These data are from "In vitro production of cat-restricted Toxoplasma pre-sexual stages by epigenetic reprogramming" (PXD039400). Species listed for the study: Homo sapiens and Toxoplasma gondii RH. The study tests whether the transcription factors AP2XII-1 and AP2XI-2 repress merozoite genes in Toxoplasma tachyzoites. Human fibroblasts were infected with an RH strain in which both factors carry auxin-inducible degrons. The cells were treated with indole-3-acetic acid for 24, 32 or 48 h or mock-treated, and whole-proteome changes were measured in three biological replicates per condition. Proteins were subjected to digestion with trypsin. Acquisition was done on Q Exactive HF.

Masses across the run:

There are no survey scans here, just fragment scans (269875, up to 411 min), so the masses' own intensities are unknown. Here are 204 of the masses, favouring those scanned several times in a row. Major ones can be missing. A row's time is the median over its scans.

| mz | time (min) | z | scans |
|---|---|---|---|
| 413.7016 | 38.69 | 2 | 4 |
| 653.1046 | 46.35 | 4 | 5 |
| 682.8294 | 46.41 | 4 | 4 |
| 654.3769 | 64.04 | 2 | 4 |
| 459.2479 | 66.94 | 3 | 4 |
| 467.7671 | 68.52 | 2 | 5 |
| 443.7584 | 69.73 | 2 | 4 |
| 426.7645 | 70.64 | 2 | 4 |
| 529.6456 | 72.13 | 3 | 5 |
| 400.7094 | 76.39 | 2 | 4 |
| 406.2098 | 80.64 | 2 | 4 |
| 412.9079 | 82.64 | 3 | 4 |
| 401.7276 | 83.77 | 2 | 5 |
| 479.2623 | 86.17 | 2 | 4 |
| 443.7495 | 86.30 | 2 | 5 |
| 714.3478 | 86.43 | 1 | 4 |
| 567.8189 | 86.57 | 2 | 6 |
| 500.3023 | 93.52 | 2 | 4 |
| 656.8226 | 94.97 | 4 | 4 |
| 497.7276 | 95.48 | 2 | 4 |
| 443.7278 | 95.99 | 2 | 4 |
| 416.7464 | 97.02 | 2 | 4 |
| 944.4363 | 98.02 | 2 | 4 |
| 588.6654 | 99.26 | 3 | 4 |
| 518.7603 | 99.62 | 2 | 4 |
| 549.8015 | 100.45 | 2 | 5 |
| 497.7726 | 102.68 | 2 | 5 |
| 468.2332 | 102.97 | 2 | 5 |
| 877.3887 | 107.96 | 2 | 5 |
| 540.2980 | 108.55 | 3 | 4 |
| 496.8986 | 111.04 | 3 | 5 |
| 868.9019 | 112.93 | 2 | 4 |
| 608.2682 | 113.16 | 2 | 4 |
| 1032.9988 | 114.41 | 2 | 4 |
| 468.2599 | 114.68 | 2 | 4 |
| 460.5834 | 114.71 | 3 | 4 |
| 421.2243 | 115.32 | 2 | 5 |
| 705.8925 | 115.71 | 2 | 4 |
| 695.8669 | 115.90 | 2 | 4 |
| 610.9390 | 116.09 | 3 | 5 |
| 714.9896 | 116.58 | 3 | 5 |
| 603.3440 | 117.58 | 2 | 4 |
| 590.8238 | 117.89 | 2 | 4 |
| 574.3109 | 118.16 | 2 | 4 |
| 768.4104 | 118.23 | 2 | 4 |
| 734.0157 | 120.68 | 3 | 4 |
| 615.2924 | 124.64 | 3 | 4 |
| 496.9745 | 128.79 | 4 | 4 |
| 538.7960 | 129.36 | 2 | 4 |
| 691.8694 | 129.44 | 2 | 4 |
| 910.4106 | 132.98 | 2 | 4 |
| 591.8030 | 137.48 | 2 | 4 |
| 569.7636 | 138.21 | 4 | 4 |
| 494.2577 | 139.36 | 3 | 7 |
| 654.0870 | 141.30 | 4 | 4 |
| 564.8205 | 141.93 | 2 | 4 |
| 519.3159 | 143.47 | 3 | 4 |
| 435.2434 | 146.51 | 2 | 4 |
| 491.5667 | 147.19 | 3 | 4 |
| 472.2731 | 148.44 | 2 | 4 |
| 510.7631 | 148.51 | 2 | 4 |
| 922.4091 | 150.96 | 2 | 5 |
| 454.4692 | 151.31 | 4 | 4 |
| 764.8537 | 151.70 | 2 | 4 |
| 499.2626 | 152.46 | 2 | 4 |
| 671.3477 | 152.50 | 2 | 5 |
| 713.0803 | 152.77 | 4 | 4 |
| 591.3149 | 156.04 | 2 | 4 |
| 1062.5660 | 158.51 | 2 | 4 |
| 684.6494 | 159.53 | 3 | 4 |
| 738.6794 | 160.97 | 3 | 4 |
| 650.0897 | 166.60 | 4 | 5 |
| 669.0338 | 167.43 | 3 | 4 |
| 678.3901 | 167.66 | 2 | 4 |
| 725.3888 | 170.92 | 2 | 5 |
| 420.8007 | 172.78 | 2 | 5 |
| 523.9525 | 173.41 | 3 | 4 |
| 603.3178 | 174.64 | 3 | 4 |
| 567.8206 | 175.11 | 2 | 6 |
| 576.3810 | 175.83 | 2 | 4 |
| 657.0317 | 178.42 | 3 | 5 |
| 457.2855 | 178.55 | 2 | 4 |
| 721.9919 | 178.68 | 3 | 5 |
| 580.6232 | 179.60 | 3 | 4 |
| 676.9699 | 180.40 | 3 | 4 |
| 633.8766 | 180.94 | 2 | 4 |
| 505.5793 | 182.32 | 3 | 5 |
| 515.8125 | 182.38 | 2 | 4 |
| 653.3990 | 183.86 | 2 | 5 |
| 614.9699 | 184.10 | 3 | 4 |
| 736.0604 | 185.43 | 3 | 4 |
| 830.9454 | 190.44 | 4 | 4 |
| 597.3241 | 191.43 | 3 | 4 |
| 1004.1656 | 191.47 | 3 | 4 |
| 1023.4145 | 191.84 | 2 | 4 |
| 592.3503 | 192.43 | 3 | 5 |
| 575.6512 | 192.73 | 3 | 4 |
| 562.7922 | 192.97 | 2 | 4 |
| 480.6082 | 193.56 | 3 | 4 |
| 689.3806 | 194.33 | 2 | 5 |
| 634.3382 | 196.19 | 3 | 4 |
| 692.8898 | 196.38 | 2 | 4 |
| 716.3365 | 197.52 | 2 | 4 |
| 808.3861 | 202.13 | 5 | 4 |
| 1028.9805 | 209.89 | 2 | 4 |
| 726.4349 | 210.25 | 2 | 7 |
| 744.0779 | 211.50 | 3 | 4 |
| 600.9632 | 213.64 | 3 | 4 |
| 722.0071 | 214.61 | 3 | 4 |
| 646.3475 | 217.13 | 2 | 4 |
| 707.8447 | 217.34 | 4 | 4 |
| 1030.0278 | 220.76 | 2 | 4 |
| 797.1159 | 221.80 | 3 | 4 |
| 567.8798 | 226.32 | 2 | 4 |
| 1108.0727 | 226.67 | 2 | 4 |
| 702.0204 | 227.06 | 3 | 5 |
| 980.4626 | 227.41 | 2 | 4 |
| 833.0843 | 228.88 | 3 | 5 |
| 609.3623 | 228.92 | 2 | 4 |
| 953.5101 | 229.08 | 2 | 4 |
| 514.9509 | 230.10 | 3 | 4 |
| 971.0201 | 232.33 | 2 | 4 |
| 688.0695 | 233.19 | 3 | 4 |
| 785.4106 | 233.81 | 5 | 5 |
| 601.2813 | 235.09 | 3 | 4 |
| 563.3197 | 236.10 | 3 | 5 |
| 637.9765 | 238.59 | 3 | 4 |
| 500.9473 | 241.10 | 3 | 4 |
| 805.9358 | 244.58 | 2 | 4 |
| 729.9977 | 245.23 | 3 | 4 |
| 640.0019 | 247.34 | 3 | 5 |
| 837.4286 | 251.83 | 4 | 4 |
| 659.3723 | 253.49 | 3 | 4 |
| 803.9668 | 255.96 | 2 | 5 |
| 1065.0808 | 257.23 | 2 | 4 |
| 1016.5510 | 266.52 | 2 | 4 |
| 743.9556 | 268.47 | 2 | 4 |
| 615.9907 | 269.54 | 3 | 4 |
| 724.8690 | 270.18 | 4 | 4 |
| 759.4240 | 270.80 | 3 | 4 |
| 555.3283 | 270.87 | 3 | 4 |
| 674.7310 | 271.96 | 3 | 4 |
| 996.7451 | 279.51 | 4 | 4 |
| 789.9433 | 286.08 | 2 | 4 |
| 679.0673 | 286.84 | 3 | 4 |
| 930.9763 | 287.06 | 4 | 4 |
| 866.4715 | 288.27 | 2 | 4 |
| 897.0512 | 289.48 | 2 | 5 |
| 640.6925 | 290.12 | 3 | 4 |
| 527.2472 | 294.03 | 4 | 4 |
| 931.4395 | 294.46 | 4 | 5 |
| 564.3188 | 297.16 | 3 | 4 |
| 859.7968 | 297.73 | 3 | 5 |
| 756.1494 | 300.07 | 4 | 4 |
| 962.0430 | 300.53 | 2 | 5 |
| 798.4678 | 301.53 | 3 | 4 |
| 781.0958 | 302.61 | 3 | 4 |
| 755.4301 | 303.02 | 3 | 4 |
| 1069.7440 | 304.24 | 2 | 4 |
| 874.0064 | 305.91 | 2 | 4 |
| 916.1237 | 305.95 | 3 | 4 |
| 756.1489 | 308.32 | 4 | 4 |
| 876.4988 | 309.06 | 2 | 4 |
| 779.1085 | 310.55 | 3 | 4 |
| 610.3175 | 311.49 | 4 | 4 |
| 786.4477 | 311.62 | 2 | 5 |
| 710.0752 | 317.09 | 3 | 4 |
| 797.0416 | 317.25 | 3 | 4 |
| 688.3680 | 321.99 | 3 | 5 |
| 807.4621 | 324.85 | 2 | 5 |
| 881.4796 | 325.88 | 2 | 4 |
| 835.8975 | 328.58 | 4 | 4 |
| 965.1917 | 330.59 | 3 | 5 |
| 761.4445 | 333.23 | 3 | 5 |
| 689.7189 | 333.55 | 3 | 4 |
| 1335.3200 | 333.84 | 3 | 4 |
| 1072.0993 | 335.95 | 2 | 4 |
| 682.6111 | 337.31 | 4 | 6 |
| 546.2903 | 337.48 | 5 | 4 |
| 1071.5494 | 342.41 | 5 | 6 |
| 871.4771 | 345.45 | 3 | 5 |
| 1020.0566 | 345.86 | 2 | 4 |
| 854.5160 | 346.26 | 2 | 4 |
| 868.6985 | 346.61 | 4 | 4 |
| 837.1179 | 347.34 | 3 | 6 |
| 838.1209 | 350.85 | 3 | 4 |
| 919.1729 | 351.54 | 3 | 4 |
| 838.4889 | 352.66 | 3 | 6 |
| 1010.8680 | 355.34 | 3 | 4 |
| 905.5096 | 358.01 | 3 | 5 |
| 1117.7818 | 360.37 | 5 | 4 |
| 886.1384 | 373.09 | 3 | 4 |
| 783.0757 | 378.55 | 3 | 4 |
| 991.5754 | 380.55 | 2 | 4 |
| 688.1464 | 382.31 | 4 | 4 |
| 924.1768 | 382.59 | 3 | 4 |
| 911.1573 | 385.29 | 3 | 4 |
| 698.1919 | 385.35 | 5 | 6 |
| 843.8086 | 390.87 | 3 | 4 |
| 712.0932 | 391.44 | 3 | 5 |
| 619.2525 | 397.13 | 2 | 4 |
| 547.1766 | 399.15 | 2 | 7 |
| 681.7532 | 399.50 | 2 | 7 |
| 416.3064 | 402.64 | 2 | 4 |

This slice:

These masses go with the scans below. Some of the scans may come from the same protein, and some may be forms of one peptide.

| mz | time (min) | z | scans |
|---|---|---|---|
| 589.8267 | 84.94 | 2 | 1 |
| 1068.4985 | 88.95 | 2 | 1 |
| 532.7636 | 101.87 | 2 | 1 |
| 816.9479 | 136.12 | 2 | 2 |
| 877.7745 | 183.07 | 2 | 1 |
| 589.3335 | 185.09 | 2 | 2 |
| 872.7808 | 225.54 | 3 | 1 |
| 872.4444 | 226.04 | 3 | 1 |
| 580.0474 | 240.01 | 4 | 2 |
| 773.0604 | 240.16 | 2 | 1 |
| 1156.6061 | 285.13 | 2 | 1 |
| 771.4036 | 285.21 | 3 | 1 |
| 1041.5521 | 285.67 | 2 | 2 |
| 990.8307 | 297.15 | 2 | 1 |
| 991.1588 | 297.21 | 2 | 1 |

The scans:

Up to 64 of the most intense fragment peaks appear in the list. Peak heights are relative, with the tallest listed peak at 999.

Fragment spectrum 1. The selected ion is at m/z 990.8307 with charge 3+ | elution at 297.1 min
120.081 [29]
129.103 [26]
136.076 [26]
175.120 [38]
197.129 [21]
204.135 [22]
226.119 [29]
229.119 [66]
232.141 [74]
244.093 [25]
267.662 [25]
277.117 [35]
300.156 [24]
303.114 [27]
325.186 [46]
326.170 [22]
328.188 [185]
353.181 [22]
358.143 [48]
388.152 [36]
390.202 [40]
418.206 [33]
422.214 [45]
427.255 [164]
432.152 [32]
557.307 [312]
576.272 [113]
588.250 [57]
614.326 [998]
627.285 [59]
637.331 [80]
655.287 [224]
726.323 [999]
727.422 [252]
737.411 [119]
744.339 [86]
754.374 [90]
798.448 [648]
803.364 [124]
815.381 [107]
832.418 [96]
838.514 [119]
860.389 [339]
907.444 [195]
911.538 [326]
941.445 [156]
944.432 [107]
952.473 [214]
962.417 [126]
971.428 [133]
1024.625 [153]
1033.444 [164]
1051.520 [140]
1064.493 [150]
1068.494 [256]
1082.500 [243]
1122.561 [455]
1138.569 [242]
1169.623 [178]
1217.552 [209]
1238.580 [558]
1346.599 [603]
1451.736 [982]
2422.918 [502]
Putative IDs: {"APPSAC[Carbamidomethyl]AAPTSAGVC[Carbamidomethyl]AAEFELLAIGPLDGR as its M+1 isotope": "90%"}
Protein: Adenylosuccinate lyase (BN1205_049720, A0A125YJ65, Toxoplasma gondii)
Assigned peaks: 726.323 -> b8+, 614.326 -> y6+, 798.448 -> y8+, 1238.580 -> b14+, 1122.561 -> y22++, 911.538 -> y9+, 557.307 -> y5+, 727.422 -> y7+, 1082.500 -> b12+, 655.287 -> b7+, 907.444 -> y17-NH3++, 427.255 -> int(ELLA), 1024.625 -> y10+, 1064.493 -> b12-H2O+, 232.141 -> y2+, 229.119 -> int(LD), 325.186 -> a4+, 390.202 -> int(FEL), 175.120 -> y1+, 277.117 -> int(EF), 432.152 -> int(C[Carbamidomethyl]AAE), 120.081 -> immonium F, 303.114 -> int(AC[Carbamidomethyl]A), 353.181 -> b4+, 326.170 -> int(PLD)

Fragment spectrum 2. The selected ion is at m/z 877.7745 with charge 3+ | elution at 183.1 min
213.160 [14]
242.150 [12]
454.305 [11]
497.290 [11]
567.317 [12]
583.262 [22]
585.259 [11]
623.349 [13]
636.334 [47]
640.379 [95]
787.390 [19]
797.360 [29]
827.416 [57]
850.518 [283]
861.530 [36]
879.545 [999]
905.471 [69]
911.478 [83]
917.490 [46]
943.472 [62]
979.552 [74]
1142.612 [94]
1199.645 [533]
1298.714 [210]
Putative IDs: {"AVEFAEVPM[Oxidation]LSLTHGQPATPSTFGK": "60%"}
Protein: Adenylosuccinate lyase (BN1205_049720, A0A125YJ65, Toxoplasma gondii), if the peptide is right
Assigned peaks: 911.478 -> y18-CH4SO++, 905.471 -> y9+, 943.472 -> y18++, 636.334 -> y6+
Further peaks fit a co-eluting peptide: VLIQVGYEPLPPTIGR, 2+, precursor 876.51. Ions: 213.160 -> b2+, 454.305 -> b4+, 640.379 -> y6+, 850.518 -> y8+, 979.552 -> y9+, 1199.645 -> y11+, 1298.714 -> y12+

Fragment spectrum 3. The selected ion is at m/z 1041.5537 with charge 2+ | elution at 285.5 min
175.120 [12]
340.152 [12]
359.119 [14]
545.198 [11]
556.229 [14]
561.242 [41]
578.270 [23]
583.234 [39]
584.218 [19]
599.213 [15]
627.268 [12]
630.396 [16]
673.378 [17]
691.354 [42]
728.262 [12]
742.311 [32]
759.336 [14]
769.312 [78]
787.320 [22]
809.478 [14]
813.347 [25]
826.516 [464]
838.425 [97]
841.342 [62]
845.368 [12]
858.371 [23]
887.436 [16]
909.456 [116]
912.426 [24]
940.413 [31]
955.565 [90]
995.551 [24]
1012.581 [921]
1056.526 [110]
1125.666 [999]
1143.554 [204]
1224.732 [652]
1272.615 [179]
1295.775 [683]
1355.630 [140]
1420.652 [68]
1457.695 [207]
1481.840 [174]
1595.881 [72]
Putative IDs: {"ELDENWAVLGEPVQTLLR": "99%"}
Protein: Adenylosuccinate lyase (BN1205_049720, A0A125YJ65, Toxoplasma gondii)
Assigned peaks: 1125.666 -> y10+, 1012.581 -> y9+, 1295.775 -> y12+, 1224.732 -> y11+, 826.516 -> y7+, 1481.840 -> y13+, 955.565 -> y8+, 769.312 -> b6-H2O+, 1595.881 -> y14+, 841.342 -> b7-NH3+, 583.234 -> b5-H2O+, 940.413 -> b8-NH3+, 995.551 -> y9-NH3+, 858.371 -> b7+, 787.320 -> b6+, 584.218 -> b5-NH3+, 630.396 -> y5+, 809.478 -> y7-NH3+, 759.336 -> a6+, 359.119 -> int(DEN), 340.152 -> b3-H2O+, 175.120 -> y1+, 545.198 -> int(DENW)

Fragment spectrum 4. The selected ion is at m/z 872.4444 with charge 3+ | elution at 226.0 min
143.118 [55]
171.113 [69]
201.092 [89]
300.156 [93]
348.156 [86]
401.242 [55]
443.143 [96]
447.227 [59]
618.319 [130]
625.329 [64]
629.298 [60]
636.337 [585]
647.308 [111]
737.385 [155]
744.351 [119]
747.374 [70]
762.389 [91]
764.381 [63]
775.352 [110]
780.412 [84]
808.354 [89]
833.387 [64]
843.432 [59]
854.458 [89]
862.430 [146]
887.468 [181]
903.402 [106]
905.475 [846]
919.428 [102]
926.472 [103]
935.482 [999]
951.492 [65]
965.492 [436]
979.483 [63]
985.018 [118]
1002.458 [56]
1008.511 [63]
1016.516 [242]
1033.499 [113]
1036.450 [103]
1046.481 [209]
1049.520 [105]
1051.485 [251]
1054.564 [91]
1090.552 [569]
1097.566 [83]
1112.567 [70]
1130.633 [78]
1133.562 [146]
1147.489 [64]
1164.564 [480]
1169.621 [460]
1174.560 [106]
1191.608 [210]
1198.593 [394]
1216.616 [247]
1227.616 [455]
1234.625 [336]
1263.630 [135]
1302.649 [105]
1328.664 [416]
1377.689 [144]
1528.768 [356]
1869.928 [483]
Putative IDs: {"AVEFAEVPMLSLTHGQPATPSTFGK": "99%"}
Protein: Adenylosuccinate lyase (BN1205_049720, A0A125YJ65, Toxoplasma gondii)
Assigned peaks: 935.482 -> y18++, 905.475 -> y9+, 636.337 -> y6+, 1090.552 -> y11+, 1227.616 -> y12+, 1328.664 -> y13+, 1528.768 -> y15+, 1016.516 -> y10-NH3+, 887.468 -> y9-H2O+, 737.385 -> y7+, 1263.630 -> y24-H2O++, 618.319 -> y6-H2O+, 985.018 -> y19++, 647.308 -> b6+, 926.472 -> y18-H2O++, 300.156 -> b3+, 348.156 -> int(EFA), 171.113 -> b2+, 629.298 -> b6-H2O+, 843.432 -> b8+, 447.227 -> b4+, 143.118 -> a2+

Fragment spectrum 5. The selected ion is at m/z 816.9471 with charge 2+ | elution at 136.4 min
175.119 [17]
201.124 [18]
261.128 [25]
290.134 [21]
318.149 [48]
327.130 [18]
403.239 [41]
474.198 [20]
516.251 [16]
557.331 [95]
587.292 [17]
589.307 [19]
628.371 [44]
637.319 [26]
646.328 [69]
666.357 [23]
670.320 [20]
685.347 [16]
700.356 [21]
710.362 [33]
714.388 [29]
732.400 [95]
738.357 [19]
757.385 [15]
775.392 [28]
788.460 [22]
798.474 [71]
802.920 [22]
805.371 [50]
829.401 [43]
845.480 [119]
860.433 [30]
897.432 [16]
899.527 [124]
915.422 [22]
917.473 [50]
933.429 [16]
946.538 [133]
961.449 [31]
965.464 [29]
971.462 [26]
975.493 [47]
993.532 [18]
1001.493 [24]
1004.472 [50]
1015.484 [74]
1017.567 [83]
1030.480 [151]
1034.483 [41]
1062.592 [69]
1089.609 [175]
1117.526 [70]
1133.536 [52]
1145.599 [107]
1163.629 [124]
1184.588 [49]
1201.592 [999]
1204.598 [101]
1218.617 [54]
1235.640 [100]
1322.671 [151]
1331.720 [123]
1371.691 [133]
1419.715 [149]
Putative IDs: {"SLTPATYTGLAPELAK": "99%"}
Protein: Adenylosuccinate lyase (BN1205_049720, A0A125YJ65, Toxoplasma gondii)
Assigned peaks: 1163.629 -> y11+, 899.527 -> y9+, 1331.720 -> y13+, 1145.599 -> y11-H2O+, 557.331 -> y5+, 798.474 -> y8+, 1062.592 -> y10+, 628.371 -> y6+, 666.357 -> y13++, 201.124 -> b2+
Further peaks fit a co-eluting peptide: IM[Oxidation]GIPEEEQMGLLR, 2+, precursor 816.41. Ions: 175.119 -> y1+, 261.128 -> b2+, 318.149 -> b3+, 975.493 -> y8+, 1201.592 -> y10+, 1371.691 -> y12+

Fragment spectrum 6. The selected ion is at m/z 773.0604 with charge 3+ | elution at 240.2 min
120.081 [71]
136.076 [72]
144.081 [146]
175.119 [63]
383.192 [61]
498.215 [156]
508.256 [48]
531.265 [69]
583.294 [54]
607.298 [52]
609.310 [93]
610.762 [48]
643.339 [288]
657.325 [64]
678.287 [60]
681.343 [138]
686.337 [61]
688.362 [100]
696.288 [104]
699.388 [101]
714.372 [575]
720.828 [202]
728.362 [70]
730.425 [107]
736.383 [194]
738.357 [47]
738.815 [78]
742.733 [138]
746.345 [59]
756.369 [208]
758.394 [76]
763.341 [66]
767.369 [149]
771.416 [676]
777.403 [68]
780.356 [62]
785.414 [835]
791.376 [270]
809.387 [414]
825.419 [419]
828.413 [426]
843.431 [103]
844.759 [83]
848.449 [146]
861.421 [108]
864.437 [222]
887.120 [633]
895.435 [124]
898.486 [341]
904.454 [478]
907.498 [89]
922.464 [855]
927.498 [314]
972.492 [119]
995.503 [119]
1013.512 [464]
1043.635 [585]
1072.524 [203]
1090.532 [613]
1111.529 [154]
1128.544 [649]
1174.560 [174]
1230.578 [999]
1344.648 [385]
Putative IDs: {"EATEQHLLPAVDDLAASLHMR": "99%"}
Protein: Adenylosuccinate lyase (BN1205_049720, A0A125YJ65, Toxoplasma gondii)
Assigned peaks: 922.464 -> b8+, 785.414 -> y7+, 1128.544 -> y10+, 1090.532 -> b10+, 714.372 -> y6+, 904.454 -> b8-H2O+, 1013.512 -> y9+, 809.387 -> b7+, 898.486 -> y8+, 643.339 -> y5+, 791.376 -> b7-H2O+, 1072.524 -> b10-H2O+, 1111.529 -> y10-NH3+, 767.369 -> p-NH3+++, 995.503 -> y9-H2O+, 696.288 -> b6+, 175.119 -> y1+, 383.192 -> int(PAVD), 678.287 -> b6-H2O+

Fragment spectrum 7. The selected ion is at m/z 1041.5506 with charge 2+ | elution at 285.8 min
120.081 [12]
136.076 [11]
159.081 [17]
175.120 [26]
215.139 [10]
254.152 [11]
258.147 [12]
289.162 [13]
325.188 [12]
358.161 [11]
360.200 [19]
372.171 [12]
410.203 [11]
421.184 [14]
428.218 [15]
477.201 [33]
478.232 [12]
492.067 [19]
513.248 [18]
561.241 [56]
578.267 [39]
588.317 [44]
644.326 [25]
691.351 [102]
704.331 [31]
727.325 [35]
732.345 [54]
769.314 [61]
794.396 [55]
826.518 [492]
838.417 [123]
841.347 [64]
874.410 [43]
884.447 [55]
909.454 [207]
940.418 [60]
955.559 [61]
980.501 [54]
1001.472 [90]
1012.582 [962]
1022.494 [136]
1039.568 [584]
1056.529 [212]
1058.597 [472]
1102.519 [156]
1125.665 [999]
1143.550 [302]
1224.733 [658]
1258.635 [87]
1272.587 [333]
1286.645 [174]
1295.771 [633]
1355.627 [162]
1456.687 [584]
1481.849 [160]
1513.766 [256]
Same precursor as scan 3 and at about the same time. Shared peaks include that scan's y1+, y7+, y8+, y9+, y10+, y11+, y12+ and y13+.
Putative IDs: {"ELDENWAVLGEPVQTLLR": "99%"}
Protein: Adenylosuccinate lyase (BN1205_049720, A0A125YJ65, Toxoplasma gondii)
Assigned peaks: 1125.665 -> y10+, 1012.582 -> y9+, 1224.733 -> y11+, 1295.771 -> y12+, 826.518 -> y7+, 1481.849 -> y13+, 955.559 -> y8+, 769.314 -> b6-H2O+, 175.120 -> y1+, 325.188 -> int(PVQ), 358.161 -> b3+, 215.139 -> a2+

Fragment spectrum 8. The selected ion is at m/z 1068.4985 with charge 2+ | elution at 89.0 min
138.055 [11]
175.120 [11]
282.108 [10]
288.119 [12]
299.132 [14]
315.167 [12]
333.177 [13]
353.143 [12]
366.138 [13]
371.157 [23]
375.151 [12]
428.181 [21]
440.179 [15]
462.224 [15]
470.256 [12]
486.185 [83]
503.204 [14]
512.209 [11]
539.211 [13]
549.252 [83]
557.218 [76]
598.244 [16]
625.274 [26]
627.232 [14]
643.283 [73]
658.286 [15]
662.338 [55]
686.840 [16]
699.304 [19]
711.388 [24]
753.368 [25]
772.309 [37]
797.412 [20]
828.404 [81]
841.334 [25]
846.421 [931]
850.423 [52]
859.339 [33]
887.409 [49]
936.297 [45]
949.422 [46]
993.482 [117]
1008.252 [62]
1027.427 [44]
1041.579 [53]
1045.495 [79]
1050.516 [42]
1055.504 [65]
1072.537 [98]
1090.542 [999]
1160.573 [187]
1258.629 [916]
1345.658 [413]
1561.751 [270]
Putative IDs: {"QSTADASESPAPFPSLSEEGK as its M+1 isotope": "99%"}
Protein: Adenylosuccinate lyase (BN1205_049720, A0A125YJ65, Toxoplasma gondii)
Assigned peaks: 1090.542 -> y10+, 846.421 -> y8+, 1258.629 -> y12+, 1345.658 -> y13+, 1561.751 -> y15+, 993.482 -> y9+, 1072.537 -> y10-H2O+, 549.252 -> y5+, 486.185 -> b5-NH3+, 828.404 -> y8-H2O+, 557.218 -> b6-NH3+, 662.338 -> y6+, 1027.427 -> b11-H2O+, 772.309 -> b8-H2O+, 859.339 -> b9-H2O+, 371.157 -> b4-NH3+, 462.224 -> y4+, 503.204 -> b5+, 299.132 -> b3-H2O+, 333.177 -> y3+, 315.167 -> y3-H2O+, 375.151 -> int(STAD), 288.119 -> int(TAD)

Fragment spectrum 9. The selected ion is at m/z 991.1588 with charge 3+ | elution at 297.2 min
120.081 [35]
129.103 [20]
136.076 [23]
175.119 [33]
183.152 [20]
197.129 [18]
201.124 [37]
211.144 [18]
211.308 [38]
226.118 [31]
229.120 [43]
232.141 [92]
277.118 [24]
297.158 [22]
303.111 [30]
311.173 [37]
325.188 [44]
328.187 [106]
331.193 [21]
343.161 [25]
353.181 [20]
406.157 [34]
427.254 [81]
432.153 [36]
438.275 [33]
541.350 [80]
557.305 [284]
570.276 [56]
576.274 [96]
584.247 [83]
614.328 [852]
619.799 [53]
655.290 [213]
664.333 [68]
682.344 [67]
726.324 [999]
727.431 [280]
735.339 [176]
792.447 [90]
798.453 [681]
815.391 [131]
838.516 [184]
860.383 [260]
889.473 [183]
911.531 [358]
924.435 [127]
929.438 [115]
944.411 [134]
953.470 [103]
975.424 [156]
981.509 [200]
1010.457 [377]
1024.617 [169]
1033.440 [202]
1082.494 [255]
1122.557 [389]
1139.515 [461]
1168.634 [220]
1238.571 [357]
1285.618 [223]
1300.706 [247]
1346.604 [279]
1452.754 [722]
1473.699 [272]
Putative IDs: {"APPSAC[Carbamidomethyl]AAPTSAGVC[Carbamidomethyl]AAEFELLAIGPLDGR as its M+2 isotope": "98%"}
Protein: Adenylosuccinate lyase (BN1205_049720, A0A125YJ65, Toxoplasma gondii)
Assigned peaks: 726.324 -> b8+, 614.328 -> y6+, 798.453 -> y8+, 1139.515 -> b13+, 1122.557 -> y22++, 911.531 -> y9+, 1238.571 -> b14+, 557.305 -> y5+, 1082.494 -> b12+, 1300.706 -> y12+, 655.290 -> b7+, 1024.617 -> y10+, 924.435 -> b10+, 232.141 -> y2+, 584.247 -> b6+, 427.254 -> int(ELLA), 325.188 -> a4+, 229.120 -> int(LD), 201.124 -> int(LD-CO), 432.153 -> int(C[Carbamidomethyl]AAE), 120.081 -> immonium F, 175.119 -> y1+, 303.111 -> int(AC[Carbamidomethyl]A), 277.118 -> int(EF), 353.181 -> b4+, 211.144 -> int(PL)

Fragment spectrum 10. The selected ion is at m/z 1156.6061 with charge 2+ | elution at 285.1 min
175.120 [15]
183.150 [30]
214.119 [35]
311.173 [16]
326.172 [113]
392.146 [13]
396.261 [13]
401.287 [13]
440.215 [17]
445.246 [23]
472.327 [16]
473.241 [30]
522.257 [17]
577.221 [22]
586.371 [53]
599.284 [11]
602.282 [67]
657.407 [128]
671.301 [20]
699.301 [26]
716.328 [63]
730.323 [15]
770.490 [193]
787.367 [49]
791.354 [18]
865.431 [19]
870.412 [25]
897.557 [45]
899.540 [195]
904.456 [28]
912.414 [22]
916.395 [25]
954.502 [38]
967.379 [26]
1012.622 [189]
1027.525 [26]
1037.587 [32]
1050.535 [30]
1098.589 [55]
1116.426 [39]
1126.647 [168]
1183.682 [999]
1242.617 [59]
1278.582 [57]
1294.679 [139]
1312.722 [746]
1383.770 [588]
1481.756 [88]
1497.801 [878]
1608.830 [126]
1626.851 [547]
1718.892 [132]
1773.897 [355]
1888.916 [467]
Putative IDs: {"VNPIDFENAEGNLELANALLR": "99%"}
Protein: Adenylosuccinate lyase (BN1205_049720, A0A125YJ65, Toxoplasma gondii)
Assigned peaks: 1183.682 -> y11+, 1497.801 -> y14+, 1312.722 -> y12+, 1383.770 -> y13+, 1626.851 -> y15+, 1888.916 -> y17+, 1773.897 -> y16+, 899.540 -> y8+, 770.490 -> y7+, 1012.622 -> y9+, 1126.647 -> y10+, 657.407 -> y6+, 1608.830 -> y15-H2O+, 326.172 -> int(PID), 602.282 -> int(PIDFE), 716.328 -> int(PIDFEN), 586.371 -> y5+, 214.119 -> b2+, 473.241 -> int(PIDF), 912.414 -> b8-NH3+, 440.215 -> int(NPID), 522.257 -> b5-NH3+, 472.327 -> y4+, 311.173 -> b3+, 175.120 -> y1+, 392.146 -> int(DFE), 401.287 -> y3+

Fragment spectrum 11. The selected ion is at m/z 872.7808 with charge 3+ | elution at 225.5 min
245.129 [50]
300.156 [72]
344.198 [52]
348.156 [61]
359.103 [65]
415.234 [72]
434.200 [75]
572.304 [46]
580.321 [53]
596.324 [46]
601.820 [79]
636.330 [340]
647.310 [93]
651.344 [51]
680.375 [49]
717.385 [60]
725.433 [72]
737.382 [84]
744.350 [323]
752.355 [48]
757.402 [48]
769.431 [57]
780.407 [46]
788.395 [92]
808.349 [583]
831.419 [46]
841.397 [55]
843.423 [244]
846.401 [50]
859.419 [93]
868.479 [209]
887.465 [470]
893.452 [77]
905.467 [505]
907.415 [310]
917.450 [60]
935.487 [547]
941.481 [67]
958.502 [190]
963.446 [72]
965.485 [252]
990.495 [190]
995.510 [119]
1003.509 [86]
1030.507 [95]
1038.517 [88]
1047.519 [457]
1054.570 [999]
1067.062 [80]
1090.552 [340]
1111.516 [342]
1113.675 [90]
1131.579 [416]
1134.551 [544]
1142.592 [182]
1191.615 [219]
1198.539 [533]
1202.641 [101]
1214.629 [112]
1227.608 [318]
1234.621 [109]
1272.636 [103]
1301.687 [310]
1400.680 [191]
Putative IDs: {"AVEFAEVPMLSLTHGQPATPSTFGK as its M+1 isotope": "90%"}
Protein: Adenylosuccinate lyase (BN1205_049720, A0A125YJ65, Toxoplasma gondii)
Assigned peaks: 935.487 -> y18++, 905.467 -> y9+, 887.465 -> y9-H2O+, 636.330 -> y6+, 1090.552 -> y11+, 1227.608 -> y12+, 843.423 -> b8+, 990.495 -> b19++, 1272.636 -> y24++, 1030.507 -> b20-NH3++, 647.310 -> b6+, 737.382 -> y7+, 300.156 -> b3+, 348.156 -> int(EFA)

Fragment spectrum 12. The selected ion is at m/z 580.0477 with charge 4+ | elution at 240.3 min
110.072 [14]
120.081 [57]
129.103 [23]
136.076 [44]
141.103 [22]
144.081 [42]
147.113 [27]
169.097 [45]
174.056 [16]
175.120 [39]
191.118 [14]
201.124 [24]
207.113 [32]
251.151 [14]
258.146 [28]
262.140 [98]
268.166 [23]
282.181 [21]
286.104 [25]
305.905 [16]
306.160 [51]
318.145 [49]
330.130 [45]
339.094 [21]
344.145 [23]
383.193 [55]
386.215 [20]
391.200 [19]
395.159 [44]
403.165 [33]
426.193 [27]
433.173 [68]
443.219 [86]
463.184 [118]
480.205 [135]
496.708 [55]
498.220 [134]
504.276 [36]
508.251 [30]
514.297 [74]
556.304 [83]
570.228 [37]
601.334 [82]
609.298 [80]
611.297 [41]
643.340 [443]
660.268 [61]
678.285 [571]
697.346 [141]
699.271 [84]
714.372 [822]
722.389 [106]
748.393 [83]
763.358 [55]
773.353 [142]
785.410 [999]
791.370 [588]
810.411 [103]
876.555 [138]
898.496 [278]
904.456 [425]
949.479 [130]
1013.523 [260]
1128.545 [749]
Same neutral mass as scan 6, at another charge and at about the same time. The peaks in common include scan 6's y1+, y5+, y6+, y7+, y8+, y9+ and y10+.
Putative IDs: {"EATEQHLLPAVDDLAASLHMR": "99%"}
Protein: Adenylosuccinate lyase (BN1205_049720, A0A125YJ65, Toxoplasma gondii)
Assigned peaks: 785.410 -> y7+, 714.372 -> y6+, 1128.545 -> y10+, 791.370 -> b7-H2O+, 678.285 -> b6-H2O+, 643.340 -> y5+, 904.456 -> b8-H2O+, 898.496 -> y8+, 1013.523 -> y9+, 697.346 -> y6-NH3+, 498.220 -> int(PAVDD), 443.219 -> y3+, 556.304 -> y4+, 383.193 -> int(PAVD), 306.160 -> y2+, 169.097 -> int(PA), 330.130 -> int(VDD), 175.120 -> y1+, 508.251 -> int(EQHL), 426.193 -> y3-NH3+, 201.124 -> int(SL), 268.166 -> int(PAV), 344.145 -> int(DDL), 141.103 -> int(PA-CO), 282.181 -> int(LPA), 251.151 -> int(HL), 110.072 -> immonium H

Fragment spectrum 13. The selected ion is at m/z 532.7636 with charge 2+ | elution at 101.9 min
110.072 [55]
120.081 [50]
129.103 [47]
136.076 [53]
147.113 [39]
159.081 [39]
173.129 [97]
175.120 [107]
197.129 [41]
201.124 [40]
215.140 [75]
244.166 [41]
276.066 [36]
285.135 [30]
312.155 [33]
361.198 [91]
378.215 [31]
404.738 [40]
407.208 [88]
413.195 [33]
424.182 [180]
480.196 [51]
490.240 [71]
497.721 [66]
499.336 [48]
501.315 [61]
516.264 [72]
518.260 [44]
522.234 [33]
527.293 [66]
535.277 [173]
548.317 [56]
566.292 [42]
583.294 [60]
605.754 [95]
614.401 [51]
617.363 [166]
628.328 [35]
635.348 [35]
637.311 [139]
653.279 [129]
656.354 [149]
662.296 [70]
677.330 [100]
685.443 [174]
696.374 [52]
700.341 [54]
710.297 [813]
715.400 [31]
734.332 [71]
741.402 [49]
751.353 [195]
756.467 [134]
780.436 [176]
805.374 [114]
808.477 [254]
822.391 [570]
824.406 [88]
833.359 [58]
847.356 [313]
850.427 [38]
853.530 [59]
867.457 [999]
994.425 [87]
Putative IDs: {"EIANFEWR": "99%"}
Protein: Adenylosuccinate lyase (BN1205_049720, A0A125YJ65, Toxoplasma gondii)
Assigned peaks: 822.391 -> y6+, 751.353 -> y5+, 637.311 -> y4+, 175.120 -> y1+, 361.198 -> y2+, 215.140 -> a2+, 734.332 -> y5-NH3+, 490.240 -> y3+, 120.081 -> immonium F

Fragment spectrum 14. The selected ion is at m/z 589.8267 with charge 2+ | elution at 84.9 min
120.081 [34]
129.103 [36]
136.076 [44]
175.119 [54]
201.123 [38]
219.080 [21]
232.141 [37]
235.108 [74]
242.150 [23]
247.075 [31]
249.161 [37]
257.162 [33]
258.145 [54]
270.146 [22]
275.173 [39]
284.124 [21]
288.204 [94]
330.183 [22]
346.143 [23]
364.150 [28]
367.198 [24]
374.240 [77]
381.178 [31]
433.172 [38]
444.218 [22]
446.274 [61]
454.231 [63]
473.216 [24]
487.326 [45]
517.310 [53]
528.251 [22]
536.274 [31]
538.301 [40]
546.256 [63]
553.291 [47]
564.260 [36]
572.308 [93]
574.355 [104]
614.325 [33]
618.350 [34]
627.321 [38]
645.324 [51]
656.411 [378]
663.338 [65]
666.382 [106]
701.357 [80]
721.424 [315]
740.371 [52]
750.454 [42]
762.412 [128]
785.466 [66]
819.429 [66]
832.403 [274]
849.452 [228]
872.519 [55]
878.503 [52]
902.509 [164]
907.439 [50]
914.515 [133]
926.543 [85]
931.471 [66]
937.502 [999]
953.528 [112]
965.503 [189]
Putative IDs: {"AAVSEFSLVQK": "99%"}
Protein: Adenylosuccinate lyase (BN1205_049720, A0A125YJ65, Toxoplasma gondii)
Assigned peaks: 937.502 -> y8+, 721.424 -> y6+, 574.355 -> y5+, 374.240 -> y3+, 258.145 -> y2-NH3+, 487.326 -> y4+, 275.173 -> y2+, 129.103 -> y1-H2O+, 120.081 -> immonium F, 257.162 -> y2-H2O+, 364.150 -> int(SEF), 242.150 -> b3+, 346.143 -> int(SEF-H2O)

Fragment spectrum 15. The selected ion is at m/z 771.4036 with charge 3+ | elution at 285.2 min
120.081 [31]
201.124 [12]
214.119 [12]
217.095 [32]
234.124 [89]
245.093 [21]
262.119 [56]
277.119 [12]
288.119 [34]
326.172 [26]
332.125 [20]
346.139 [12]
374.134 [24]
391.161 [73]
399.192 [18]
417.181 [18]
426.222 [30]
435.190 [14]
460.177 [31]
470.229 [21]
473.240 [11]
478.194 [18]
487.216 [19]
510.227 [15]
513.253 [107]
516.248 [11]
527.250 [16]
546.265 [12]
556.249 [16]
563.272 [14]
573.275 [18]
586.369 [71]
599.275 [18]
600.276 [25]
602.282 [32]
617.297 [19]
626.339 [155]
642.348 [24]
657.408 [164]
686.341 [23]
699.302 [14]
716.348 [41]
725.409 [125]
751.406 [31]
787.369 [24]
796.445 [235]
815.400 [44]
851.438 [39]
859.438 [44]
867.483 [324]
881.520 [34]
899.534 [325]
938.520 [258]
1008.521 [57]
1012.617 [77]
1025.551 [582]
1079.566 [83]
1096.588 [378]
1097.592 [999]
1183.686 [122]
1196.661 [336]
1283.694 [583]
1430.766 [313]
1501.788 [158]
The same neutral mass as scan 10, at another charge and at about the same time. The peaks in common include that scan's b2+, y5+, y6+, y8+, y9+ and y11+.
Putative IDs: {"VNPIDFENAEGNLELANALLR": "90%"}
Protein: Adenylosuccinate lyase (BN1205_049720, A0A125YJ65, Toxoplasma gondii)
Assigned peaks: 899.534 -> y8+, 657.408 -> y6+, 1183.686 -> y11+, 1012.617 -> y9+, 586.369 -> y5+, 815.400 -> b7+, 881.520 -> y8-H2O+, 120.081 -> immonium F, 214.119 -> b2+

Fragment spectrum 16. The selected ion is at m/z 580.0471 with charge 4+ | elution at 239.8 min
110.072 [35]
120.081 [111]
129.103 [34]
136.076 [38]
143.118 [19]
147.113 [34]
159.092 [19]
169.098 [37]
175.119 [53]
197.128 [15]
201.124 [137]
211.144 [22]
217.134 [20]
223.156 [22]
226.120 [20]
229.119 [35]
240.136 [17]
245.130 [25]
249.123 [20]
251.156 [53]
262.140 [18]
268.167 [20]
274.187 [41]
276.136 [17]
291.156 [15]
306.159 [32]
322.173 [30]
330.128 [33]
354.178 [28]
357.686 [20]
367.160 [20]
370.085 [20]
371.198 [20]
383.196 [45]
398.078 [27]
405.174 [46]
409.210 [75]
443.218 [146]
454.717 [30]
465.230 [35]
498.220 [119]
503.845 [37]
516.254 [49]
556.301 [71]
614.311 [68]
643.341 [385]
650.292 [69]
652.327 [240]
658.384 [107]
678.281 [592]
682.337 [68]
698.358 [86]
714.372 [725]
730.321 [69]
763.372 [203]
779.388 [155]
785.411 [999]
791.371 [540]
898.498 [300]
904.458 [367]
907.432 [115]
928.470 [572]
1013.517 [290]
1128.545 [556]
The same neutral mass as scan 6, in a different charge state and at about the same time. Recurring here: that scan's y1+, y5+, y6+, y7+, y8+, y9+ and y10+.
Putative IDs: {"EATEQHLLPAVDDLAASLHMR": "99%"}
Protein: Adenylosuccinate lyase (BN1205_049720, A0A125YJ65, Toxoplasma gondii)
Assigned peaks: 785.411 -> y7+, 714.372 -> y6+, 678.281 -> b6-H2O+, 1128.545 -> y10+, 791.371 -> b7-H2O+, 643.341 -> y5+, 904.458 -> b8-H2O+, 898.498 -> y8+, 1013.517 -> y9+, 443.218 -> y3+, 201.124 -> int(SL), 498.220 -> int(PAVDD), 698.358 -> y13++, 556.301 -> y4+, 614.311 -> y11++, 175.119 -> y1+, 383.196 -> int(PAVD), 169.098 -> int(PA), 229.119 -> int(DL), 110.072 -> immonium H, 330.128 -> int(VDD), 306.159 -> y2+, 322.173 -> y5++, 211.144 -> int(LP), 357.686 -> y6++, 268.167 -> int(PAV)

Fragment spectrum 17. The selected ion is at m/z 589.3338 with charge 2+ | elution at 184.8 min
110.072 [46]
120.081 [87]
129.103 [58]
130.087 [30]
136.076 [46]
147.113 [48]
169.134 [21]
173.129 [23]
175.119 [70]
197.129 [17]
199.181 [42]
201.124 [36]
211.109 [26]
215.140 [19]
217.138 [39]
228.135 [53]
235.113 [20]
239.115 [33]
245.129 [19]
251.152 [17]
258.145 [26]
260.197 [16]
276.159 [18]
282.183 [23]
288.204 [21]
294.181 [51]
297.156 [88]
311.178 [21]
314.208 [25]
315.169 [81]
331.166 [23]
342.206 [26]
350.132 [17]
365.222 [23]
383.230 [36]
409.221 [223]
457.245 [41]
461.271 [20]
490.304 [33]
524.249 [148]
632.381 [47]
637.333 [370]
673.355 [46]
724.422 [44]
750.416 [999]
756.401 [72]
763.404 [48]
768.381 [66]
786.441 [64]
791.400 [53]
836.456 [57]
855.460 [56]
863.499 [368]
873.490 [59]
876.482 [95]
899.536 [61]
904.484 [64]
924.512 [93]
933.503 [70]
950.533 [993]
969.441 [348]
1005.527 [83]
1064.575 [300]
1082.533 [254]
Putative IDs: {"LNSILLDFSR": "99%"}
Protein: Adenylosuccinate lyase (BN1205_049720, A0A125YJ65, Toxoplasma gondii)
Assigned peaks: 750.416 -> y6+, 950.533 -> y8+, 637.333 -> y5+, 863.499 -> y7+, 1064.575 -> y9+, 409.221 -> y3+, 524.249 -> y4+, 297.156 -> b3-H2O+, 120.081 -> immonium F, 315.169 -> b3+, 933.503 -> y8-NH3+, 175.119 -> y1+, 228.135 -> b2+, 201.124 -> int(SI), 342.206 -> int(LLD), 211.109 -> b2-NH3+, 314.208 -> int(SIL), 173.129 -> int(SI-CO)

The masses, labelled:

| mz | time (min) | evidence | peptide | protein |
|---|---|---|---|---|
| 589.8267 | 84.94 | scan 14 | AAVSEFSLVQK | Adenylosuccinate lyase (A0A125YJ65) |
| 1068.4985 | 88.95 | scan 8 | QSTADASESPAPFPSLSEEGK as its M+1 isotope | Adenylosuccinate lyase (A0A125YJ65) |
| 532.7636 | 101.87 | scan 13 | EIANFEWR | Adenylosuccinate lyase (A0A125YJ65) |
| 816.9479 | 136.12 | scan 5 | SLTPATYTGLAPELAK | Adenylosuccinate lyase (A0A125YJ65) |
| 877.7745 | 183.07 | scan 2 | AVEFAEVPM[Oxidation]LSLTHGQPATPSTFGK (uncertain) | Adenylosuccinate lyase (A0A125YJ65), if the peptide is right |
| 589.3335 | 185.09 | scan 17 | LNSILLDFSR | Adenylosuccinate lyase (A0A125YJ65) |
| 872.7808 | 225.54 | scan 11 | AVEFAEVPMLSLTHGQPATPSTFGK as its M+1 isotope | Adenylosuccinate lyase (A0A125YJ65) |
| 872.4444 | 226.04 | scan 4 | AVEFAEVPMLSLTHGQPATPSTFGK | Adenylosuccinate lyase (A0A125YJ65) |
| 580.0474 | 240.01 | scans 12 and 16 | EATEQHLLPAVDDLAASLHMR | Adenylosuccinate lyase (A0A125YJ65) |
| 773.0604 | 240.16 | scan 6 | EATEQHLLPAVDDLAASLHMR | Adenylosuccinate lyase (A0A125YJ65) |
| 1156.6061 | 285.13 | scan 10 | VNPIDFENAEGNLELANALLR | Adenylosuccinate lyase (A0A125YJ65) |
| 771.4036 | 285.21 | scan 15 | VNPIDFENAEGNLELANALLR | Adenylosuccinate lyase (A0A125YJ65) |
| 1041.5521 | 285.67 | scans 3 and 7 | ELDENWAVLGEPVQTLLR | Adenylosuccinate lyase (A0A125YJ65) |
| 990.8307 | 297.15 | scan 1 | APPSAC[Carbamidomethyl]AAPTSAGVC[Carbamidomethyl]AAEFELLAIGPLDGR as its M+1 isotope | Adenylosuccinate lyase (A0A125YJ65) |
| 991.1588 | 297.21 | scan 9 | APPSAC[Carbamidomethyl]AAPTSAGVC[Carbamidomethyl]AAEFELLAIGPLDGR as its M+2 isotope | Adenylosuccinate lyase (A0A125YJ65) |

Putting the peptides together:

- Scans 1, 3, 4, 5, 6, 7, 8, 9, 10, 11, 12, 13, 14, 15, 16 and 17: 10 peptides of Adenylosuccinate lyase (BN1205_049720, A0A125YJ65, Toxoplasma gondii). These scans cover residues 2-31, 41-51, 72-92, 164-217, 291-300, 329-349, 404-421 and 467-482 of its 500 residues. Scan 2 may belong here too.